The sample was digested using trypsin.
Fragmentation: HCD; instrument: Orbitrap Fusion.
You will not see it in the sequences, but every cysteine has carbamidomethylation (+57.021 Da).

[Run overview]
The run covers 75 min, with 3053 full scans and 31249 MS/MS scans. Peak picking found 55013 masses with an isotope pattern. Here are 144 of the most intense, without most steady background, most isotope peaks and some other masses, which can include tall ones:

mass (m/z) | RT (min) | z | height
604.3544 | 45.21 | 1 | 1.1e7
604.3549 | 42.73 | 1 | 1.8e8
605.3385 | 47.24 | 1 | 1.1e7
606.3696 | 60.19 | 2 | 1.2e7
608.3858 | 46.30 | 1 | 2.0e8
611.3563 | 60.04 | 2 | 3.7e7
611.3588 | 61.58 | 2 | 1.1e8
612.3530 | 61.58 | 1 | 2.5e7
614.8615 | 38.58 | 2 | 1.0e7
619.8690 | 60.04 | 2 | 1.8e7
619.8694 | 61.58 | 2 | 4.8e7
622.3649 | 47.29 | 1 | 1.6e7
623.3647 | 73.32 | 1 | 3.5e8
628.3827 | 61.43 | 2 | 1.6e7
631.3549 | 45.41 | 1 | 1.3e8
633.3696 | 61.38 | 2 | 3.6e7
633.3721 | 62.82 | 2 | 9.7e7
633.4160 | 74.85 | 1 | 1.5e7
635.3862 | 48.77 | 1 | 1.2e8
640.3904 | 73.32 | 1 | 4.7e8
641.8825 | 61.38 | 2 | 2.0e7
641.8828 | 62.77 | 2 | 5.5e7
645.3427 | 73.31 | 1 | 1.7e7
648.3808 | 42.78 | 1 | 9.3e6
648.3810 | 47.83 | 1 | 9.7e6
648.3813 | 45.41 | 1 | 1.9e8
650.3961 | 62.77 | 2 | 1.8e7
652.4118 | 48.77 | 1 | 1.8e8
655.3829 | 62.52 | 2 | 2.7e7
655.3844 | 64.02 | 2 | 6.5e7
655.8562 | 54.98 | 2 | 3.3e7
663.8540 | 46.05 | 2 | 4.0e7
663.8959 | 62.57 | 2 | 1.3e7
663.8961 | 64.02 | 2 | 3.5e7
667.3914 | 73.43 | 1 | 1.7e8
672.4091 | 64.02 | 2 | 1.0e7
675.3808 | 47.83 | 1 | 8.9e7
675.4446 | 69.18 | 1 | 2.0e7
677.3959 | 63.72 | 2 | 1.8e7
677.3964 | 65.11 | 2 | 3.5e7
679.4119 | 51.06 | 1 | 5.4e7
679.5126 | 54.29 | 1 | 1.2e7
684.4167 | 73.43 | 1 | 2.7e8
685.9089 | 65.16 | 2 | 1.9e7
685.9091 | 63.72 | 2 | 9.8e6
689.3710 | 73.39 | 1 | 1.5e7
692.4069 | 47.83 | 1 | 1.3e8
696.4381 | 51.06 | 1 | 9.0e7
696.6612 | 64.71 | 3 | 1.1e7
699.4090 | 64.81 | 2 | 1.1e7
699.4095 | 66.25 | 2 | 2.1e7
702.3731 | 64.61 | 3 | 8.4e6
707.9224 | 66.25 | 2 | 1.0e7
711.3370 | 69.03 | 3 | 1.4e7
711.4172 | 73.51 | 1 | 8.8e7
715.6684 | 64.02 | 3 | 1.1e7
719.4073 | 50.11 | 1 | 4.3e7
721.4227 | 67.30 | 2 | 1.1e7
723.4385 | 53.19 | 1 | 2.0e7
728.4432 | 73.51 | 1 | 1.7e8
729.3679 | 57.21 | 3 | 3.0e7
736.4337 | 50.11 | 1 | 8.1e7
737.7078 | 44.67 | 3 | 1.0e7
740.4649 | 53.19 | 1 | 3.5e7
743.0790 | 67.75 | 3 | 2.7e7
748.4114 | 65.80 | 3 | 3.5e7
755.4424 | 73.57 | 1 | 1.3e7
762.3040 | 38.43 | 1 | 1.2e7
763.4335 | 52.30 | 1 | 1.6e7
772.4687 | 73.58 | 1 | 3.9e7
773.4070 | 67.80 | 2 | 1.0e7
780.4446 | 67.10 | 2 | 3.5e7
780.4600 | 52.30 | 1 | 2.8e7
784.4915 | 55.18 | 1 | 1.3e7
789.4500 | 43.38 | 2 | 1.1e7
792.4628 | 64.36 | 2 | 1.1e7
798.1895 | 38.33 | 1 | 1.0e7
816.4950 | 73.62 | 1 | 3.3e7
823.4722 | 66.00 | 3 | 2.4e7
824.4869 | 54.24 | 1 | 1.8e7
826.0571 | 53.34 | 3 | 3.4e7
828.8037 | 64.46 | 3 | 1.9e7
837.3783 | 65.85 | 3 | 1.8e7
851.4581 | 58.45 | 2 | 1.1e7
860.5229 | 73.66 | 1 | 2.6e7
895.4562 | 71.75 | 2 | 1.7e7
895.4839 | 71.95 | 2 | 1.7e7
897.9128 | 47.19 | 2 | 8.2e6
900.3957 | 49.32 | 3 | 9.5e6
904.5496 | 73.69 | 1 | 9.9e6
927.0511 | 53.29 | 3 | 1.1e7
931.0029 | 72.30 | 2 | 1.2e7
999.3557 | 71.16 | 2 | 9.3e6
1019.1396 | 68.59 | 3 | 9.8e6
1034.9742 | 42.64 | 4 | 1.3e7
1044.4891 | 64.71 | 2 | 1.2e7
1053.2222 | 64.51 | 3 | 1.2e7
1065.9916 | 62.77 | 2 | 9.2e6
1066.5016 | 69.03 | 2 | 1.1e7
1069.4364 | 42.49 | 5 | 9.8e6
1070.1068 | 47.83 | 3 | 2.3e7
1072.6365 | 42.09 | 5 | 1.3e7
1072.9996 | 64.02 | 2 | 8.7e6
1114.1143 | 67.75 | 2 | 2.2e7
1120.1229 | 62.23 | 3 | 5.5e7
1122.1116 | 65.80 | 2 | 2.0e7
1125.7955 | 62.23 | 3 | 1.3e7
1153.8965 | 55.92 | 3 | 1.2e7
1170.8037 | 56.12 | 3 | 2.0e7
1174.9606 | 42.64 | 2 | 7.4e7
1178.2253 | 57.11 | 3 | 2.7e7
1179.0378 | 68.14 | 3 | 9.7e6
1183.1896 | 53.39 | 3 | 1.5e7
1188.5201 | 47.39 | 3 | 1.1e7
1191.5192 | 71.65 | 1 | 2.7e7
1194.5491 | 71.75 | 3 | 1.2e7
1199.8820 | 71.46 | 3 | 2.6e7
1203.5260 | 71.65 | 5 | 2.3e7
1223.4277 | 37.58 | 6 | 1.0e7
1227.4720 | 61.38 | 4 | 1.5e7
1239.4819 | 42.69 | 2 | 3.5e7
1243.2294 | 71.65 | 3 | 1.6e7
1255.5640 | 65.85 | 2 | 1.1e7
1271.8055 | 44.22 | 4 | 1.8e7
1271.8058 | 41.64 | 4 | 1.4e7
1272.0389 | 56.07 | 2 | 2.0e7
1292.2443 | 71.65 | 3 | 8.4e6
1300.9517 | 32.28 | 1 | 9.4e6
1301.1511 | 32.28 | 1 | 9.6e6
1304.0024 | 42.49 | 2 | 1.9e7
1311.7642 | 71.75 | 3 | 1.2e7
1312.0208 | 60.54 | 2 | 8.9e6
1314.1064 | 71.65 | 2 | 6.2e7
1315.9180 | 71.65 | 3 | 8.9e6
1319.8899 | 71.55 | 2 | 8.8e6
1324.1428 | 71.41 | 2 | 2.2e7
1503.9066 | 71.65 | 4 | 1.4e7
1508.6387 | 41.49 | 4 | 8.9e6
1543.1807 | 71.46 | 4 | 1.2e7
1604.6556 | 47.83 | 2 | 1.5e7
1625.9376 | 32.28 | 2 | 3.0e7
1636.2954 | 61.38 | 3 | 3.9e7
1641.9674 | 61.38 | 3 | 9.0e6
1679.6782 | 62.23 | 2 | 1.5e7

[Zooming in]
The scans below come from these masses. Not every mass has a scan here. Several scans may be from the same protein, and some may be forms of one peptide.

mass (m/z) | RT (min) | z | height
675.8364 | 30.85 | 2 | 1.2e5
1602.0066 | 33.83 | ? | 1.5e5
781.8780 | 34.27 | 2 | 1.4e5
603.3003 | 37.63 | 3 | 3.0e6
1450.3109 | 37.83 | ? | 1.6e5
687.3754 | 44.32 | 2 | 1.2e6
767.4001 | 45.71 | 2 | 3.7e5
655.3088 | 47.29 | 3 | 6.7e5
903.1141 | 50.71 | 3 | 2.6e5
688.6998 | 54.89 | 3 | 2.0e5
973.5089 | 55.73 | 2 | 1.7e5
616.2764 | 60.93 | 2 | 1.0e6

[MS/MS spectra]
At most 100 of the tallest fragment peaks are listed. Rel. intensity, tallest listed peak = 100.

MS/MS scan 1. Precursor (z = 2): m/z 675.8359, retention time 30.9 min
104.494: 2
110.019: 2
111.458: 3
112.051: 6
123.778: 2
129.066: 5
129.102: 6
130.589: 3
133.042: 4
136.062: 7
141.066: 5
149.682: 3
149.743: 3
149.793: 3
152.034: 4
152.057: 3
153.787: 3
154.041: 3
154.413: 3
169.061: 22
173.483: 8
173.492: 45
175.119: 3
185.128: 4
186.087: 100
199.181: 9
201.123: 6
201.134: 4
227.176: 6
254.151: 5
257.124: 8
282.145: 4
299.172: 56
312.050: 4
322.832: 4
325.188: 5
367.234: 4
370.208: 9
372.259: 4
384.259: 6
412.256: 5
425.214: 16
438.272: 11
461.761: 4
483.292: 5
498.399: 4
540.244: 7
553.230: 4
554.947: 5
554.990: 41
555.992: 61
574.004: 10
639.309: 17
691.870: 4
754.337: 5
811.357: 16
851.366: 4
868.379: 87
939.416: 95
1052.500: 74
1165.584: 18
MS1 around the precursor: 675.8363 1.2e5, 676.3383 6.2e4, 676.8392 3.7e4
Matches:
* GQILAGGDVDYSR, confident, 99%
Assigned peaks:
* 129.066 = internal AG
* 169.061 = b2-17
* 175.119 = y1
* 185.128 = internal LA
* 186.087 = b2
* 199.181 = internal IL-28
* 227.176 = internal IL
* 282.145 = b3-17
* 299.172 = b3
* 384.259 = a4
* 412.256 = b4
* 425.214 = y3
* 483.292 = b5
* 540.244 = y4
* 639.309 = y5
* 754.337 = y6
* 811.357 = y7
* 868.379 = y8
* 939.416 = y9
* 1052.500 = y10
* 1165.584 = y11

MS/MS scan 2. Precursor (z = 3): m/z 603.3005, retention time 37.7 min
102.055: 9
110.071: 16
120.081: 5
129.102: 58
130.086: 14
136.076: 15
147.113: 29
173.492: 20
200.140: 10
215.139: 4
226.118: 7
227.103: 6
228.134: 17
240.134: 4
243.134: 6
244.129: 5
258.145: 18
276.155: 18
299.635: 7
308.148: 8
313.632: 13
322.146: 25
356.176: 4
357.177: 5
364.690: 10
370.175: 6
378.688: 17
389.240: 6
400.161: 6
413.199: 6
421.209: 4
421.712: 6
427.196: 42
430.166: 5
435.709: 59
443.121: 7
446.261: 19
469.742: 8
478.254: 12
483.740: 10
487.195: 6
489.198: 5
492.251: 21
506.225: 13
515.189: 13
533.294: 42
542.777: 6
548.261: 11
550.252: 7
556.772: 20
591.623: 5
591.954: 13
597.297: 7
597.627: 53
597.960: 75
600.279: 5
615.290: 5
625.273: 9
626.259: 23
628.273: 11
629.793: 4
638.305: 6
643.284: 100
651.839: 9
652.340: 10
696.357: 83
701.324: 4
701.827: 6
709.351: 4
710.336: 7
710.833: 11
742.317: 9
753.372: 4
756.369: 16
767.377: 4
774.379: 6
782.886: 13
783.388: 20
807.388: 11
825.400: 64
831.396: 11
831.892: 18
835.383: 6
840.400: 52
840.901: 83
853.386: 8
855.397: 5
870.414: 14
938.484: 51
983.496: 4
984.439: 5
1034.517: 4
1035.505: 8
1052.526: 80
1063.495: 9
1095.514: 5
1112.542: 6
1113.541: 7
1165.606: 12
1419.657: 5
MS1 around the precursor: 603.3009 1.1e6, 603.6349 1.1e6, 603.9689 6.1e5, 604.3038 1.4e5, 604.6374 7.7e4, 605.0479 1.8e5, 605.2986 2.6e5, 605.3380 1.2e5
Matches:
* KDFDHINLEYSGLEK, confident, 99%
Assigned peaks:
* 102.055 = E immonium
* 110.071 = H immonium
* 120.081 = F immonium
* 129.102 = y1-18
* 130.086 = y1-17
* 136.076 = Y immonium
* 147.113 = y1
* 200.140 = internal IN-28
* 215.139 = internal LE-28
* 226.118 = b2-18
* 227.103 = b2-17
* 228.134 = internal IN
* 243.134 = internal LE
* 244.129 = b2
* 258.145 = y2-18
* 276.155 = y2
* 313.632 = b5-17^2+
* 322.146 = b5^2+
* 357.177 = internal NLE
* 370.175 = b6-17^2+
* 378.688 = b6^2+
* 389.240 = y3
* 400.161 = internal FDH
* 413.199 = y7^2+
* 421.209 = internal YSGL
* 427.196 = b7-17^2+
* 435.709 = b7^2+
* 446.261 = y4
* 469.742 = y8^2+
* 483.740 = b8-17^2+
* 489.198 = b4-17
* 492.251 = b8^2+
* 506.225 = b4
* 515.189 = internal DFDH
* 533.294 = y5
* 548.261 = b9-17^2+
* 556.772 = b9^2+
* 597.297 = precursor-18^3+
* 597.627 = precursor-17^3+
* 597.960 = precursor-17^3+ isotope
* 615.290 = a5
* 625.273 = b5-18
* 626.259 = b5-17
* 629.793 = b10-17^2+
* 638.305 = b10^2+
* 643.284 = b5
* 651.839 = y11^2+
* 652.340 = y11^2+ isotope
* 696.357 = y6
* 701.324 = b12-18^2+
* 701.827 = b12-18^2+ isotope
* 709.351 = y12^2+
* 710.336 = b12^2+
* 710.833 = b12^2+ isotope
* 756.369 = b6
* 774.379 = y13-17^2+
* 782.886 = y13^2+
* 783.388 = y13^2+ isotope
* 807.388 = y7-18
* 825.400 = y7
* 831.396 = b14^2+
* 831.892 = y14-17^2+
* 840.400 = y14^2+
* 840.901 = y14^2+ isotope
* 853.386 = b7-17
* 870.414 = b7
* 938.484 = y8
* 983.496 = b8
* 1034.517 = y9-18
* 1035.505 = y9-17
* 1052.526 = y9
* 1095.514 = b9-17
* 1112.542 = b9
* 1113.541 = b9 isotope
* 1165.606 = y10
* 1419.657 = b12

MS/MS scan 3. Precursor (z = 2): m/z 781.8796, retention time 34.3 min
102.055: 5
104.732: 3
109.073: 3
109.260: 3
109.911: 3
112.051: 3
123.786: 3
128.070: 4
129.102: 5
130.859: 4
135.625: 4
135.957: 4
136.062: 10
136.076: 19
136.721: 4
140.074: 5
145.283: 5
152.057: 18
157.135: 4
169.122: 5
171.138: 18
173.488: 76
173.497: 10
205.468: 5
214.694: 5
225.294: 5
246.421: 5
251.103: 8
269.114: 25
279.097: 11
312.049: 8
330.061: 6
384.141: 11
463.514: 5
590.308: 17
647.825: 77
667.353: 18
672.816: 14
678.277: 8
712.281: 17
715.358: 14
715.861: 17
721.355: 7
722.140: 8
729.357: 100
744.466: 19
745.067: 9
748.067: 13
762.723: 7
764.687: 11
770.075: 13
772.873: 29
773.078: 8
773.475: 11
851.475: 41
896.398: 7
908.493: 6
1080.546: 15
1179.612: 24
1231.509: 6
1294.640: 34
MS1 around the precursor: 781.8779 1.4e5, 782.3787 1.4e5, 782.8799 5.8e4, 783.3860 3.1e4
Matches:
* RPDGQILAGGDVDYS, confident, 99%
Assigned peaks:
* 136.076 = Y immonium
* 251.103 = y2-18
* 269.114 = y2
* 279.097 = internal DY
* 384.141 = y3
* 590.308 = b12^2+
* 647.825 = b13^2+
* 667.353 = b6
* 712.281 = y7
* 729.357 = b14^2+
* 772.873 = precursor-18^2+
* 851.475 = b8
* 896.398 = y9
* 908.493 = b9
* 1080.546 = b11
* 1179.612 = b12
* 1294.640 = b13

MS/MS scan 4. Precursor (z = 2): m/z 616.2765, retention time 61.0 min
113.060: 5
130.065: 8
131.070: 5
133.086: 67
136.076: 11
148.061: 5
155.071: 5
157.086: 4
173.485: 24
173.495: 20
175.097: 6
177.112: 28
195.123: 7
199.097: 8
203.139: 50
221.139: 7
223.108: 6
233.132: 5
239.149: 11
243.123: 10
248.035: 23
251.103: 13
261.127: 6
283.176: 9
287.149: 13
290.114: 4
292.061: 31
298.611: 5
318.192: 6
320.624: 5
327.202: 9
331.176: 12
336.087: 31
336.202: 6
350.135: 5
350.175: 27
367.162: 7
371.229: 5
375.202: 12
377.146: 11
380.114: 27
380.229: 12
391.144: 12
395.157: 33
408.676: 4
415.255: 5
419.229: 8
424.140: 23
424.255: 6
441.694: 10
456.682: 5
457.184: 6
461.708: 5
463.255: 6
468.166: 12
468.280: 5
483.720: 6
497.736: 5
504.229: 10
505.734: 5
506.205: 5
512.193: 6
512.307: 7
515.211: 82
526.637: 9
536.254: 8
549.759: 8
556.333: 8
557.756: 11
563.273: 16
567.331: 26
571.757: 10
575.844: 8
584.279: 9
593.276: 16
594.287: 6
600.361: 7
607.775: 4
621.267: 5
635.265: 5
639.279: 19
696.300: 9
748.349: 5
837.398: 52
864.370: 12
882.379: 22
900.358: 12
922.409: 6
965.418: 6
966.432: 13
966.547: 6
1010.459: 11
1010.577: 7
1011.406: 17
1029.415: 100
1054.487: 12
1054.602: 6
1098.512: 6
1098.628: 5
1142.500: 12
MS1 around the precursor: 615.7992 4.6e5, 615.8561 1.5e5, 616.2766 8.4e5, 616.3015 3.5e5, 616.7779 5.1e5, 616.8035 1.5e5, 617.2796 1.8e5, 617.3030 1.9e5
Matches:
* YSGSPFGWM(+15.99)IA, confident, 99%
Assigned peaks:
* 136.076 = Y immonium
* 203.139 = y2
* 223.108 = a2
* 251.103 = b2
* 290.114 = b3-18
* 350.175 = y3
* 367.162 = a4
* 377.146 = b4-18
* 391.144 = internal GWM(+15.99)
* 395.157 = b4
* 504.229 = internal GWM(+15.99)I
* 536.254 = y4
* 584.279 = precursor-64^2+
* 593.276 = y5
* 621.267 = b6-18
* 635.265 = internal PFGWM(+15.99)
* 639.279 = b6
* 696.300 = b7
* 748.349 = internal PFGWM(+15.99)I
* 837.398 = y7
* 864.370 = b8-18
* 882.379 = b8
* 965.418 = b9-64
* 1011.406 = b9-18
* 1029.415 = b9
* 1142.500 = b10

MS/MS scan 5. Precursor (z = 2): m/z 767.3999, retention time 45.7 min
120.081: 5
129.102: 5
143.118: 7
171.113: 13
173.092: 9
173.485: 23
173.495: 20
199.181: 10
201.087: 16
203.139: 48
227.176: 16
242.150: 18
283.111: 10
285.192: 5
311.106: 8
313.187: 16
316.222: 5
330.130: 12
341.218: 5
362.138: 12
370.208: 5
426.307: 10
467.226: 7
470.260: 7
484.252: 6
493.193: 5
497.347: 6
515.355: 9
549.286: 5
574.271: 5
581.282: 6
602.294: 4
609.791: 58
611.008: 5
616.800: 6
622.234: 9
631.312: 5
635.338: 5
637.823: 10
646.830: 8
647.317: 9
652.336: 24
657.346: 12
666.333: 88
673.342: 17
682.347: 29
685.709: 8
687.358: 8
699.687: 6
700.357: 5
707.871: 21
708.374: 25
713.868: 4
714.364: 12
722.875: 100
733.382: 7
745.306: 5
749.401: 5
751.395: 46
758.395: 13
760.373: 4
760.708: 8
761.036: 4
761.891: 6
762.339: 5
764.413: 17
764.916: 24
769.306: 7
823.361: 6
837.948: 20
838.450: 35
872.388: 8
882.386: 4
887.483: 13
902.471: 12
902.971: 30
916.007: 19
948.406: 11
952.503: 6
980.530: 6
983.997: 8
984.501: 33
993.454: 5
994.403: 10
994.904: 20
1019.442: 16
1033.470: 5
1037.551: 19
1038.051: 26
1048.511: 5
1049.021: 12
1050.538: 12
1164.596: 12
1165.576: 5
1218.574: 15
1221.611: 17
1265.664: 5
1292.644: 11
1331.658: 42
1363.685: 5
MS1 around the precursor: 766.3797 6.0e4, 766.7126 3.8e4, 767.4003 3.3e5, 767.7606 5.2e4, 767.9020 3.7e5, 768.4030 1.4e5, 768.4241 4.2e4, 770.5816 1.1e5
Matches:
* AVAAGNYDDAAKALLA, confident, 99%
Assigned peaks:
* 143.118 = a2
* 171.113 = b2
* 199.181 = internal LL-28
* 203.139 = y2
* 227.176 = internal LL
* 242.150 = b3
* 285.192 = a4
* 313.187 = b4
* 316.222 = y3
* 370.208 = b5
* 426.307 = internal KALL
* 467.226 = b6-17
* 484.252 = b6
* 515.355 = y5
* 574.271 = b12^2+
* 609.791 = b13^2+
* 637.823 = y13-18^2+
* 646.830 = y13^2+
* 647.317 = b7
* 666.333 = b14^2+
* 673.342 = y14-18^2+
* 682.347 = y14^2+
* 713.868 = b15-18^2+
* 714.364 = b15-17^2+
* 722.875 = b15^2+
* 758.395 = precursor-18^2+
* 762.339 = b8
* 887.483 = y9
* 948.406 = b10
* 1019.442 = b11
* 1050.538 = y10
* 1164.596 = y11
* 1218.574 = b13
* 1221.611 = y12
* 1292.644 = y13
* 1331.658 = b14
* 1363.685 = y14

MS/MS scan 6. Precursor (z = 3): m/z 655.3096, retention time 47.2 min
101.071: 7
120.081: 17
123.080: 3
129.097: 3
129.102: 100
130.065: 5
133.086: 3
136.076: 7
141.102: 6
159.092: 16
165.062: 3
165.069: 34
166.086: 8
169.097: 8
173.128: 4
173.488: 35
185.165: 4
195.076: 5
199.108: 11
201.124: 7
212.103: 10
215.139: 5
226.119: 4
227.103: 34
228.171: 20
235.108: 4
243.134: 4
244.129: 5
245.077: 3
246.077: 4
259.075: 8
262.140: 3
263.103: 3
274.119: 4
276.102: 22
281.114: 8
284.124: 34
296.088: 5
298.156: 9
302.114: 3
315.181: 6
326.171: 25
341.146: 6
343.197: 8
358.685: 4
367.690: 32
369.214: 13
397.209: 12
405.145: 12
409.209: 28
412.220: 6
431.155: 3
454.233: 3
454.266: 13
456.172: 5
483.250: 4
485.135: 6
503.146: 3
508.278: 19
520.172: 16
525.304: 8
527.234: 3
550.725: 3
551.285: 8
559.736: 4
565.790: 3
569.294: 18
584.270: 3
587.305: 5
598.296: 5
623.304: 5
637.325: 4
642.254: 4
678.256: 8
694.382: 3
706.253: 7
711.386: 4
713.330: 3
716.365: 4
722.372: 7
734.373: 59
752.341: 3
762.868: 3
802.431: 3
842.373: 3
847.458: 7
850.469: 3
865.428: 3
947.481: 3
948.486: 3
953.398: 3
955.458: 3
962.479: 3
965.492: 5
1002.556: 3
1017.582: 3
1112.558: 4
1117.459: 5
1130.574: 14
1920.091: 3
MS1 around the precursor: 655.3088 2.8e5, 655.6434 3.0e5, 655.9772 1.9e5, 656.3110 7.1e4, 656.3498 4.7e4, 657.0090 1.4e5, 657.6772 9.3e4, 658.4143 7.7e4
Matches:
* M(+15.99)QEDWKPADIPEVKDF, confident, 99%
Assigned peaks:
* 101.071 = Q immonium
* 120.081 = F immonium
* 159.092 = W immonium
* 166.086 = y1
* 212.103 = b2-64
* 259.075 = b2-17
* 263.103 = y2-18
* 276.102 = b2
* 281.114 = y2
* 284.124 = internal PAD
* 326.171 = internal DIP
* 341.146 = b3-64
* 343.197 = internal VKD
* 358.685 = y6-18^2+
* 367.690 = y6^2+
* 397.209 = internal PADI
* 405.145 = b3
* 409.209 = y3
* 412.220 = internal KPAD
* 431.155 = internal EDW
* 454.266 = internal PEVK
* 456.172 = b4-64
* 503.146 = b4-17
* 508.278 = y4
* 520.172 = b4
* 550.725 = b9-17^2+
* 565.790 = y10^2+
* 569.294 = internal PEVKD
* 623.304 = internal PADIPE
* 637.325 = y5
* 642.254 = b5-64
* 678.256 = a5
* 706.253 = b5
* 716.365 = y6-18
* 734.373 = y6
* 847.458 = y7
* 962.479 = y8
* 1112.558 = y10-18
* 1117.459 = b9
* 1130.574 = y10

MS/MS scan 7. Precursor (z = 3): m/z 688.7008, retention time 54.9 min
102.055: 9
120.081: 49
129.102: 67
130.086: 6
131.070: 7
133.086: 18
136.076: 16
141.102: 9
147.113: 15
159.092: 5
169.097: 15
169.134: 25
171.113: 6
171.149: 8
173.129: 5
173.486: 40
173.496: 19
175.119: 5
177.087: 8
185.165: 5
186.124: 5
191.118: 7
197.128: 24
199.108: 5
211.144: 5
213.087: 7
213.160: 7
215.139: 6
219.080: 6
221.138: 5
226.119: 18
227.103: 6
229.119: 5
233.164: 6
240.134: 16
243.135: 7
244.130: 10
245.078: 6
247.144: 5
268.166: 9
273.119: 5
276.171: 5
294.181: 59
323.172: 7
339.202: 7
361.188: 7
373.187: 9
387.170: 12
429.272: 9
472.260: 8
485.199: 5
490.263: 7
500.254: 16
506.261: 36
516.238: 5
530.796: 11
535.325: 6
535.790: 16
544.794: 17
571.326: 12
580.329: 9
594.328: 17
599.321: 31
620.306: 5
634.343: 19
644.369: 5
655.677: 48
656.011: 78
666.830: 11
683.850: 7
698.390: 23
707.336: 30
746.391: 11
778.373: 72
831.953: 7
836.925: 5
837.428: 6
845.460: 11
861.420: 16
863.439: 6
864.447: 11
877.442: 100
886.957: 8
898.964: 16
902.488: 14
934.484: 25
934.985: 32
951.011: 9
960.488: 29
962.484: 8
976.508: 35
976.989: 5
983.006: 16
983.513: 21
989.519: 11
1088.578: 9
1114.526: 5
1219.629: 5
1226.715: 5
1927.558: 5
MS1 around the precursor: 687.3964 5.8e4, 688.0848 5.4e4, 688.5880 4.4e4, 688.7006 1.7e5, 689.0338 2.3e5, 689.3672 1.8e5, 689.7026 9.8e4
Matches:
* VPAAM(+15.99)IVFDKVVASNPDFK, confident, 99%
Assigned peaks:
* 120.081 = F immonium
* 129.102 = y1-18
* 130.086 = y1-17
* 141.102 = internal PA-28
* 147.113 = y1
* 169.097 = internal PA
* 169.134 = a2
* 171.113 = internal VA
* 185.165 = internal IV-28
* 197.128 = b2
* 213.087 = internal PD
* 213.160 = internal IV
* 219.080 = internal AM(+15.99)
* 240.134 = internal PAA
* 244.130 = internal DK
* 247.144 = internal VF
* 268.166 = b3
* 273.119 = internal ASN
* 276.171 = y2-18
* 294.181 = y2
* 339.202 = b4
* 387.170 = internal PAAM(+15.99)
* 490.263 = internal VFDK
* 500.254 = internal PAAM(+15.99)I
* 506.261 = y4
* 535.325 = b6-64
* 535.790 = b10-18^2+
* 544.794 = b10^2+
* 571.326 = a6
* 594.328 = b11^2+
* 599.321 = b6
* 620.306 = y5
* 655.677 = y18^3+
* 656.011 = y18^3+ isotope
* 683.850 = y12^2+
* 698.390 = b7
* 707.336 = y6
* 778.373 = y7
* 845.460 = b8
* 863.439 = y15^2+
* 877.442 = y8
* 898.964 = y16^2+
* 902.488 = y17-64^2+
* 934.484 = y17^2+
* 934.985 = y17^2+ isotope
* 951.011 = y18-64^2+
* 960.488 = b9
* 976.508 = y9
* 983.006 = y18^2+
* 983.513 = y18^2+ isotope
* 1088.578 = b10
* 1219.629 = y11

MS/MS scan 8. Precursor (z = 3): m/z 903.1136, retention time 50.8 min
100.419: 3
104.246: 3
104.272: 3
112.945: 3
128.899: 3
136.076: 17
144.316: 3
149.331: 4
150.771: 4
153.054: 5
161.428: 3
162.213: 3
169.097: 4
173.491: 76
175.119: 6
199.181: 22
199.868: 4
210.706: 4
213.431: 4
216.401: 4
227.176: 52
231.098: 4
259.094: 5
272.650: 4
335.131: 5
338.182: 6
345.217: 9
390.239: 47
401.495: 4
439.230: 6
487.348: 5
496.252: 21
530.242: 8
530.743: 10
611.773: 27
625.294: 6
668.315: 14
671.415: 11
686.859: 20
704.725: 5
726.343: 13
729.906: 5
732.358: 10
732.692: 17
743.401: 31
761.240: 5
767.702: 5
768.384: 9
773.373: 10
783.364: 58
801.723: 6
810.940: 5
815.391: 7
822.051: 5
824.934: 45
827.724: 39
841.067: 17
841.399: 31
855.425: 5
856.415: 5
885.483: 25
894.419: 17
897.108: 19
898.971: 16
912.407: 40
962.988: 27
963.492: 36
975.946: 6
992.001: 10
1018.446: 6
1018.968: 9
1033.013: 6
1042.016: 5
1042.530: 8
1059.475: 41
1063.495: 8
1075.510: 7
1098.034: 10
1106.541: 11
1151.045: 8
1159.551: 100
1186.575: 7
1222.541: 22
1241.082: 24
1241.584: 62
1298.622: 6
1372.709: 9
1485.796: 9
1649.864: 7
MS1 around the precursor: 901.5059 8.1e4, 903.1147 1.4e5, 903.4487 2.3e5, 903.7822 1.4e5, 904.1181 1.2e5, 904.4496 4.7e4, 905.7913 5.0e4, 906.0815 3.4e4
Matches:
* ILYPALSAKGDDGALYFEGTEGTYR, confident, 99%
Assigned peaks:
* 136.076 = Y immonium
* 169.097 = internal PA
* 175.119 = y1
* 199.181 = a2
* 227.176 = b2
* 231.098 = internal TE
* 338.182 = y2
* 390.239 = b3
* 439.230 = y3
* 496.252 = y4
* 530.242 = y9^2+
* 530.743 = y9^2+ isotope
* 611.773 = y10^2+
* 625.294 = y5
* 668.315 = y11^2+
* 671.415 = b6
* 686.859 = b14^2+
* 726.343 = y6
* 743.401 = b15^2+
* 773.373 = y22^3+
* 783.364 = y7
* 824.934 = b16^2+
* 827.724 = y23^3+
* 897.108 = precursor-18^3+
* 912.407 = y8
* 962.988 = b18^2+
* 963.492 = b18^2+ isotope
* 1018.968 = y19^2+
* 1033.013 = b20-18^2+
* 1042.016 = b20^2+
* 1059.475 = y9
* 1075.510 = y20^2+
* 1098.034 = b21-17^2+
* 1106.541 = b21^2+
* 1151.045 = y22-17^2+
* 1159.551 = y22^2+
* 1222.541 = y10
* 1241.082 = y23^2+
* 1241.584 = y23^2+ isotope
* 1372.709 = b14
* 1485.796 = b15

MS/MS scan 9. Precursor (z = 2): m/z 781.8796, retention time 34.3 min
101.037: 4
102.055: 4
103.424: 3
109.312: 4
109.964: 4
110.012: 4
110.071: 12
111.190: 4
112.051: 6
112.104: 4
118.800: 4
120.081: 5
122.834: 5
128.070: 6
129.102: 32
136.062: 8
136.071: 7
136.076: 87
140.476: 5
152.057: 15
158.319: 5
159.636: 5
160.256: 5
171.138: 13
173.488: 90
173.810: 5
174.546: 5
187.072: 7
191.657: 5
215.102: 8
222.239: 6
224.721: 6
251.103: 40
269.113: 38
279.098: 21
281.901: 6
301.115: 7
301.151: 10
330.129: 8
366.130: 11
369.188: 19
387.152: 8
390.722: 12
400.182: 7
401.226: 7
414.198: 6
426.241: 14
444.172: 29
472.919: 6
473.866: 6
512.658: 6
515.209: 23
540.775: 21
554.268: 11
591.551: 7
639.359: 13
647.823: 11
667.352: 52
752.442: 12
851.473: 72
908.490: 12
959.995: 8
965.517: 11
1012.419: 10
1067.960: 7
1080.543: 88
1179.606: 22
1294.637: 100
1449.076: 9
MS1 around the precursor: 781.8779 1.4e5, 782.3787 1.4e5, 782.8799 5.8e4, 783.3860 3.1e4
The same precursor as scan 3 and at about the same time. Recurring here: scan 3's b6, b8, b9, b11, b12, b13, b13^2+ and y2.
Matches:
* RPDGQILAGGDVDYS, confident, 99%
Assigned peaks:
* 136.076 = Y immonium
* 215.102 = internal DV
* 251.103 = y2-18
* 269.113 = y2
* 279.098 = internal DY
* 301.115 = internal DGQ
* 330.129 = internal DVD
* 366.130 = y3-18
* 369.188 = b3
* 387.152 = internal GDVD
* 390.722 = b7^2+
* 414.198 = internal DGQI
* 426.241 = b8^2+
* 540.775 = b11^2+
* 554.268 = b5
* 639.359 = a6
* 647.823 = b13^2+
* 667.352 = b6
* 851.473 = b8
* 908.490 = b9
* 965.517 = b10
* 1080.543 = b11
* 1179.606 = b12
* 1294.637 = b13

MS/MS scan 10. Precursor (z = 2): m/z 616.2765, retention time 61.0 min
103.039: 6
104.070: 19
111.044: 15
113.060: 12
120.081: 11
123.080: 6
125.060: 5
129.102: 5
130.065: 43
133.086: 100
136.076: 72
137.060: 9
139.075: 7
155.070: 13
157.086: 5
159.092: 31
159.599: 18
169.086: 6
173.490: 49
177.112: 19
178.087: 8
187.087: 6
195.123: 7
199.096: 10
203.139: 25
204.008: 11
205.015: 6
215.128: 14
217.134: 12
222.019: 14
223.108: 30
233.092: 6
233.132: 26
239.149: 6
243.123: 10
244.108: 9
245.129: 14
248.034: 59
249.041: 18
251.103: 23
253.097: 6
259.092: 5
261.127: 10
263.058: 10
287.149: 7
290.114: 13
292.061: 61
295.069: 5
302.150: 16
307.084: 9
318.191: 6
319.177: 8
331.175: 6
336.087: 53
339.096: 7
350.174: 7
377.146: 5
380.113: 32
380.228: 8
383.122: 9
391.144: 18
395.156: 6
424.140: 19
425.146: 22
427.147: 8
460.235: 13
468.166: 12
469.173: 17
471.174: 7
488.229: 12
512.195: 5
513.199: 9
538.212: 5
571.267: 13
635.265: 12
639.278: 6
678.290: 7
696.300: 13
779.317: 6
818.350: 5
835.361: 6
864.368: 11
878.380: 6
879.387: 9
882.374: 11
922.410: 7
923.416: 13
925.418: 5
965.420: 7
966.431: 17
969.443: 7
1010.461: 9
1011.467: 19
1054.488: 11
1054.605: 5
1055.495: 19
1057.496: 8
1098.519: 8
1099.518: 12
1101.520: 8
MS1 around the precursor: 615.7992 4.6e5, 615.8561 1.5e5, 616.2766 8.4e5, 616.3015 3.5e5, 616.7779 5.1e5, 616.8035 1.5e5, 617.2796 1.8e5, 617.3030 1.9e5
Same precursor as scan 4 and at about the same time. Recurring here: scan 4's b2, b4, b6, b7, b8, y2 and y3.
Matches:
* YSGSPFGWM(+15.99)IA, fairly confident, 85%
Assigned peaks:
* 120.081 = F immonium
* 136.076 = Y immonium
* 159.092 = W immonium
* 203.139 = y2
* 223.108 = a2
* 233.092 = b2-18
* 251.103 = b2
* 290.114 = b3-18
* 350.174 = y3
* 377.146 = b4-18
* 395.156 = b4
* 639.278 = b6
* 678.290 = b7-18
* 696.300 = b7
* 864.368 = b8-18
* 882.374 = b8
* 965.420 = b9-64

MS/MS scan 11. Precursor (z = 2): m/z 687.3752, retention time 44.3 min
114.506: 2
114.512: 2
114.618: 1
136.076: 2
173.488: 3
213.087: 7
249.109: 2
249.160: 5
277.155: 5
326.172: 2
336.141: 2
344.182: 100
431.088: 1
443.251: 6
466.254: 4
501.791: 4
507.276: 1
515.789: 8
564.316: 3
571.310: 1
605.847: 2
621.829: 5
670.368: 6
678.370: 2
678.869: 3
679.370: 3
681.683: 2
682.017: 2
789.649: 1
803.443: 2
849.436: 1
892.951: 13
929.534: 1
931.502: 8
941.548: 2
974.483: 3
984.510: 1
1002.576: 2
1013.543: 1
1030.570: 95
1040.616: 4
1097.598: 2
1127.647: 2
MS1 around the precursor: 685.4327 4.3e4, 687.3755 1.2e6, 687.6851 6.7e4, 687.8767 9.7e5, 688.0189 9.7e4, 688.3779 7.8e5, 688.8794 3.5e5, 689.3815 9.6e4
Matches:
* LYLREQQVPDL, confident, 99%
Assigned peaks:
* 136.076 = Y immonium
* 213.087 = internal PD
* 249.160 = a2
* 277.155 = b2
* 326.172 = y3-18
* 344.182 = y3
* 443.251 = y4
* 466.254 = b7^2+
* 507.276 = b8-17^2+
* 515.789 = b8^2+
* 564.316 = b9^2+
* 571.310 = y5
* 621.829 = b10^2+
* 678.370 = precursor-18^2+
* 678.869 = precursor-17^2+
* 679.370 = precursor-17^2+ isotope
* 803.443 = b6
* 931.502 = b7
* 984.510 = y8
* 1002.576 = a8
* 1013.543 = b8-17
* 1030.570 = b8
* 1097.598 = y9

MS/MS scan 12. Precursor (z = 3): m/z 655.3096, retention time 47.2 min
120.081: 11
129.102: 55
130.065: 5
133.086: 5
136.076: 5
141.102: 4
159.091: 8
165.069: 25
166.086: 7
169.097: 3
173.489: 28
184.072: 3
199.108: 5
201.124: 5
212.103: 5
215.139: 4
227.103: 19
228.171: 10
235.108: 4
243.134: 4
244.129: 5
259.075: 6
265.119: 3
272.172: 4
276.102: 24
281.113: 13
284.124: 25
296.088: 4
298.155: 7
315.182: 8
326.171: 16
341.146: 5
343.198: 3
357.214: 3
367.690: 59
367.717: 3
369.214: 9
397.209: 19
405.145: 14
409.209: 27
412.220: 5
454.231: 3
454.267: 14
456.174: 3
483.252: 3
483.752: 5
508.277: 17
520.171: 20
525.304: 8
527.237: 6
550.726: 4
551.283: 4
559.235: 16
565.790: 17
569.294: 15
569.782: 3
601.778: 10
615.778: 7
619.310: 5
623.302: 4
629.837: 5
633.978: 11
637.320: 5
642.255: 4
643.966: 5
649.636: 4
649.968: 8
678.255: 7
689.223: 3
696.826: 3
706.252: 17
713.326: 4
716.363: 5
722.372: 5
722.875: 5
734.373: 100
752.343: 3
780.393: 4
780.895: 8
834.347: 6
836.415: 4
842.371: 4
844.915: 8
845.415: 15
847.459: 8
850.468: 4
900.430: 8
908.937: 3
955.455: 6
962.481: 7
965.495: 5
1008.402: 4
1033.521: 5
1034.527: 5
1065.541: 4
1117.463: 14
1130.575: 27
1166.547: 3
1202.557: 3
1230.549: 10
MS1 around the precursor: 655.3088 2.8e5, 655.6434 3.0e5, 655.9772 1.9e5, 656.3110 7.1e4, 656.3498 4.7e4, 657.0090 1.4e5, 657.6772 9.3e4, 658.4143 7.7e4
The same precursor as scan 6 and at about the same time. The peaks in common include that scan's y4, y5, y6, y6^2+, y7, y8, y10 and y10^2+.
Matches:
* M(+15.99)QEDWKPADIPEVKDF, confident, 99%
Assigned peaks:
* 120.081 = F immonium
* 141.102 = internal PA-28
* 159.091 = W immonium
* 166.086 = y1
* 169.097 = internal PA
* 199.108 = internal PE-28
* 212.103 = b2-64
* 227.103 = internal PE
* 228.171 = internal VK
* 244.129 = internal KD
* 259.075 = b2-17
* 276.102 = b2
* 281.113 = y2
* 284.124 = internal PAD
* 315.182 = internal WK
* 326.171 = internal DIP
* 341.146 = b3-64
* 343.198 = internal VKD
* 357.214 = internal EVK
* 367.690 = y6^2+
* 397.209 = internal PADI
* 405.145 = b3
* 409.209 = y3
* 412.220 = internal KPAD
* 454.267 = internal PEVK
* 456.174 = b4-64
* 508.277 = y4
* 520.171 = b4
* 550.726 = b9-17^2+
* 559.235 = b9^2+
* 565.790 = y10^2+
* 569.294 = internal PEVKD
* 615.778 = b10^2+
* 619.310 = y5-18
* 623.302 = internal PADIPE
* 629.837 = y11^2+
* 633.978 = precursor-64^3+
* 637.320 = y5
* 642.255 = b5-64
* 649.636 = precursor-17^3+
* 649.968 = precursor-17^3+ isotope
* 678.255 = a5
* 689.223 = b5-17
* 706.252 = b5
* 716.363 = y6-18
* 722.875 = y12^2+
* 734.373 = y6
* 780.393 = y13^2+
* 780.895 = y13^2+ isotope
* 834.347 = b6
* 844.915 = y14^2+
* 845.415 = y14^2+ isotope
* 847.459 = y7
* 900.430 = y15-17^2+
* 908.937 = y15^2+
* 962.481 = y8
* 1033.521 = y9
* 1034.527 = y9 isotope
* 1117.463 = b9
* 1130.575 = y10
* 1166.547 = b10-64
* 1202.557 = a10
* 1230.549 = b10

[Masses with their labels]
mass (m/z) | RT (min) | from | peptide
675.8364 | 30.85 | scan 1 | GQILAGGDVDYSR
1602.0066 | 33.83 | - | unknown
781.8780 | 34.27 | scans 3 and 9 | RPDGQILAGGDVDYS
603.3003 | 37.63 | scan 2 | KDFDHINLEYSGLEK
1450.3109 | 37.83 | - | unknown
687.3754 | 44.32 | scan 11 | LYLREQQVPDL
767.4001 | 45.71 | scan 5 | AVAAGNYDDAAKALLA
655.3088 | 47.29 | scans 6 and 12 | M(+15.99)QEDWKPADIPEVKDF
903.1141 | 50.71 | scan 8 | ILYPALSAKGDDGALYFEGTEGTYR
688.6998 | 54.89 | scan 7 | VPAAM(+15.99)IVFDKVVASNPDFK
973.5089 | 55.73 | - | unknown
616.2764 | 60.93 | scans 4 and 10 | YSGSPFGWM(+15.99)IA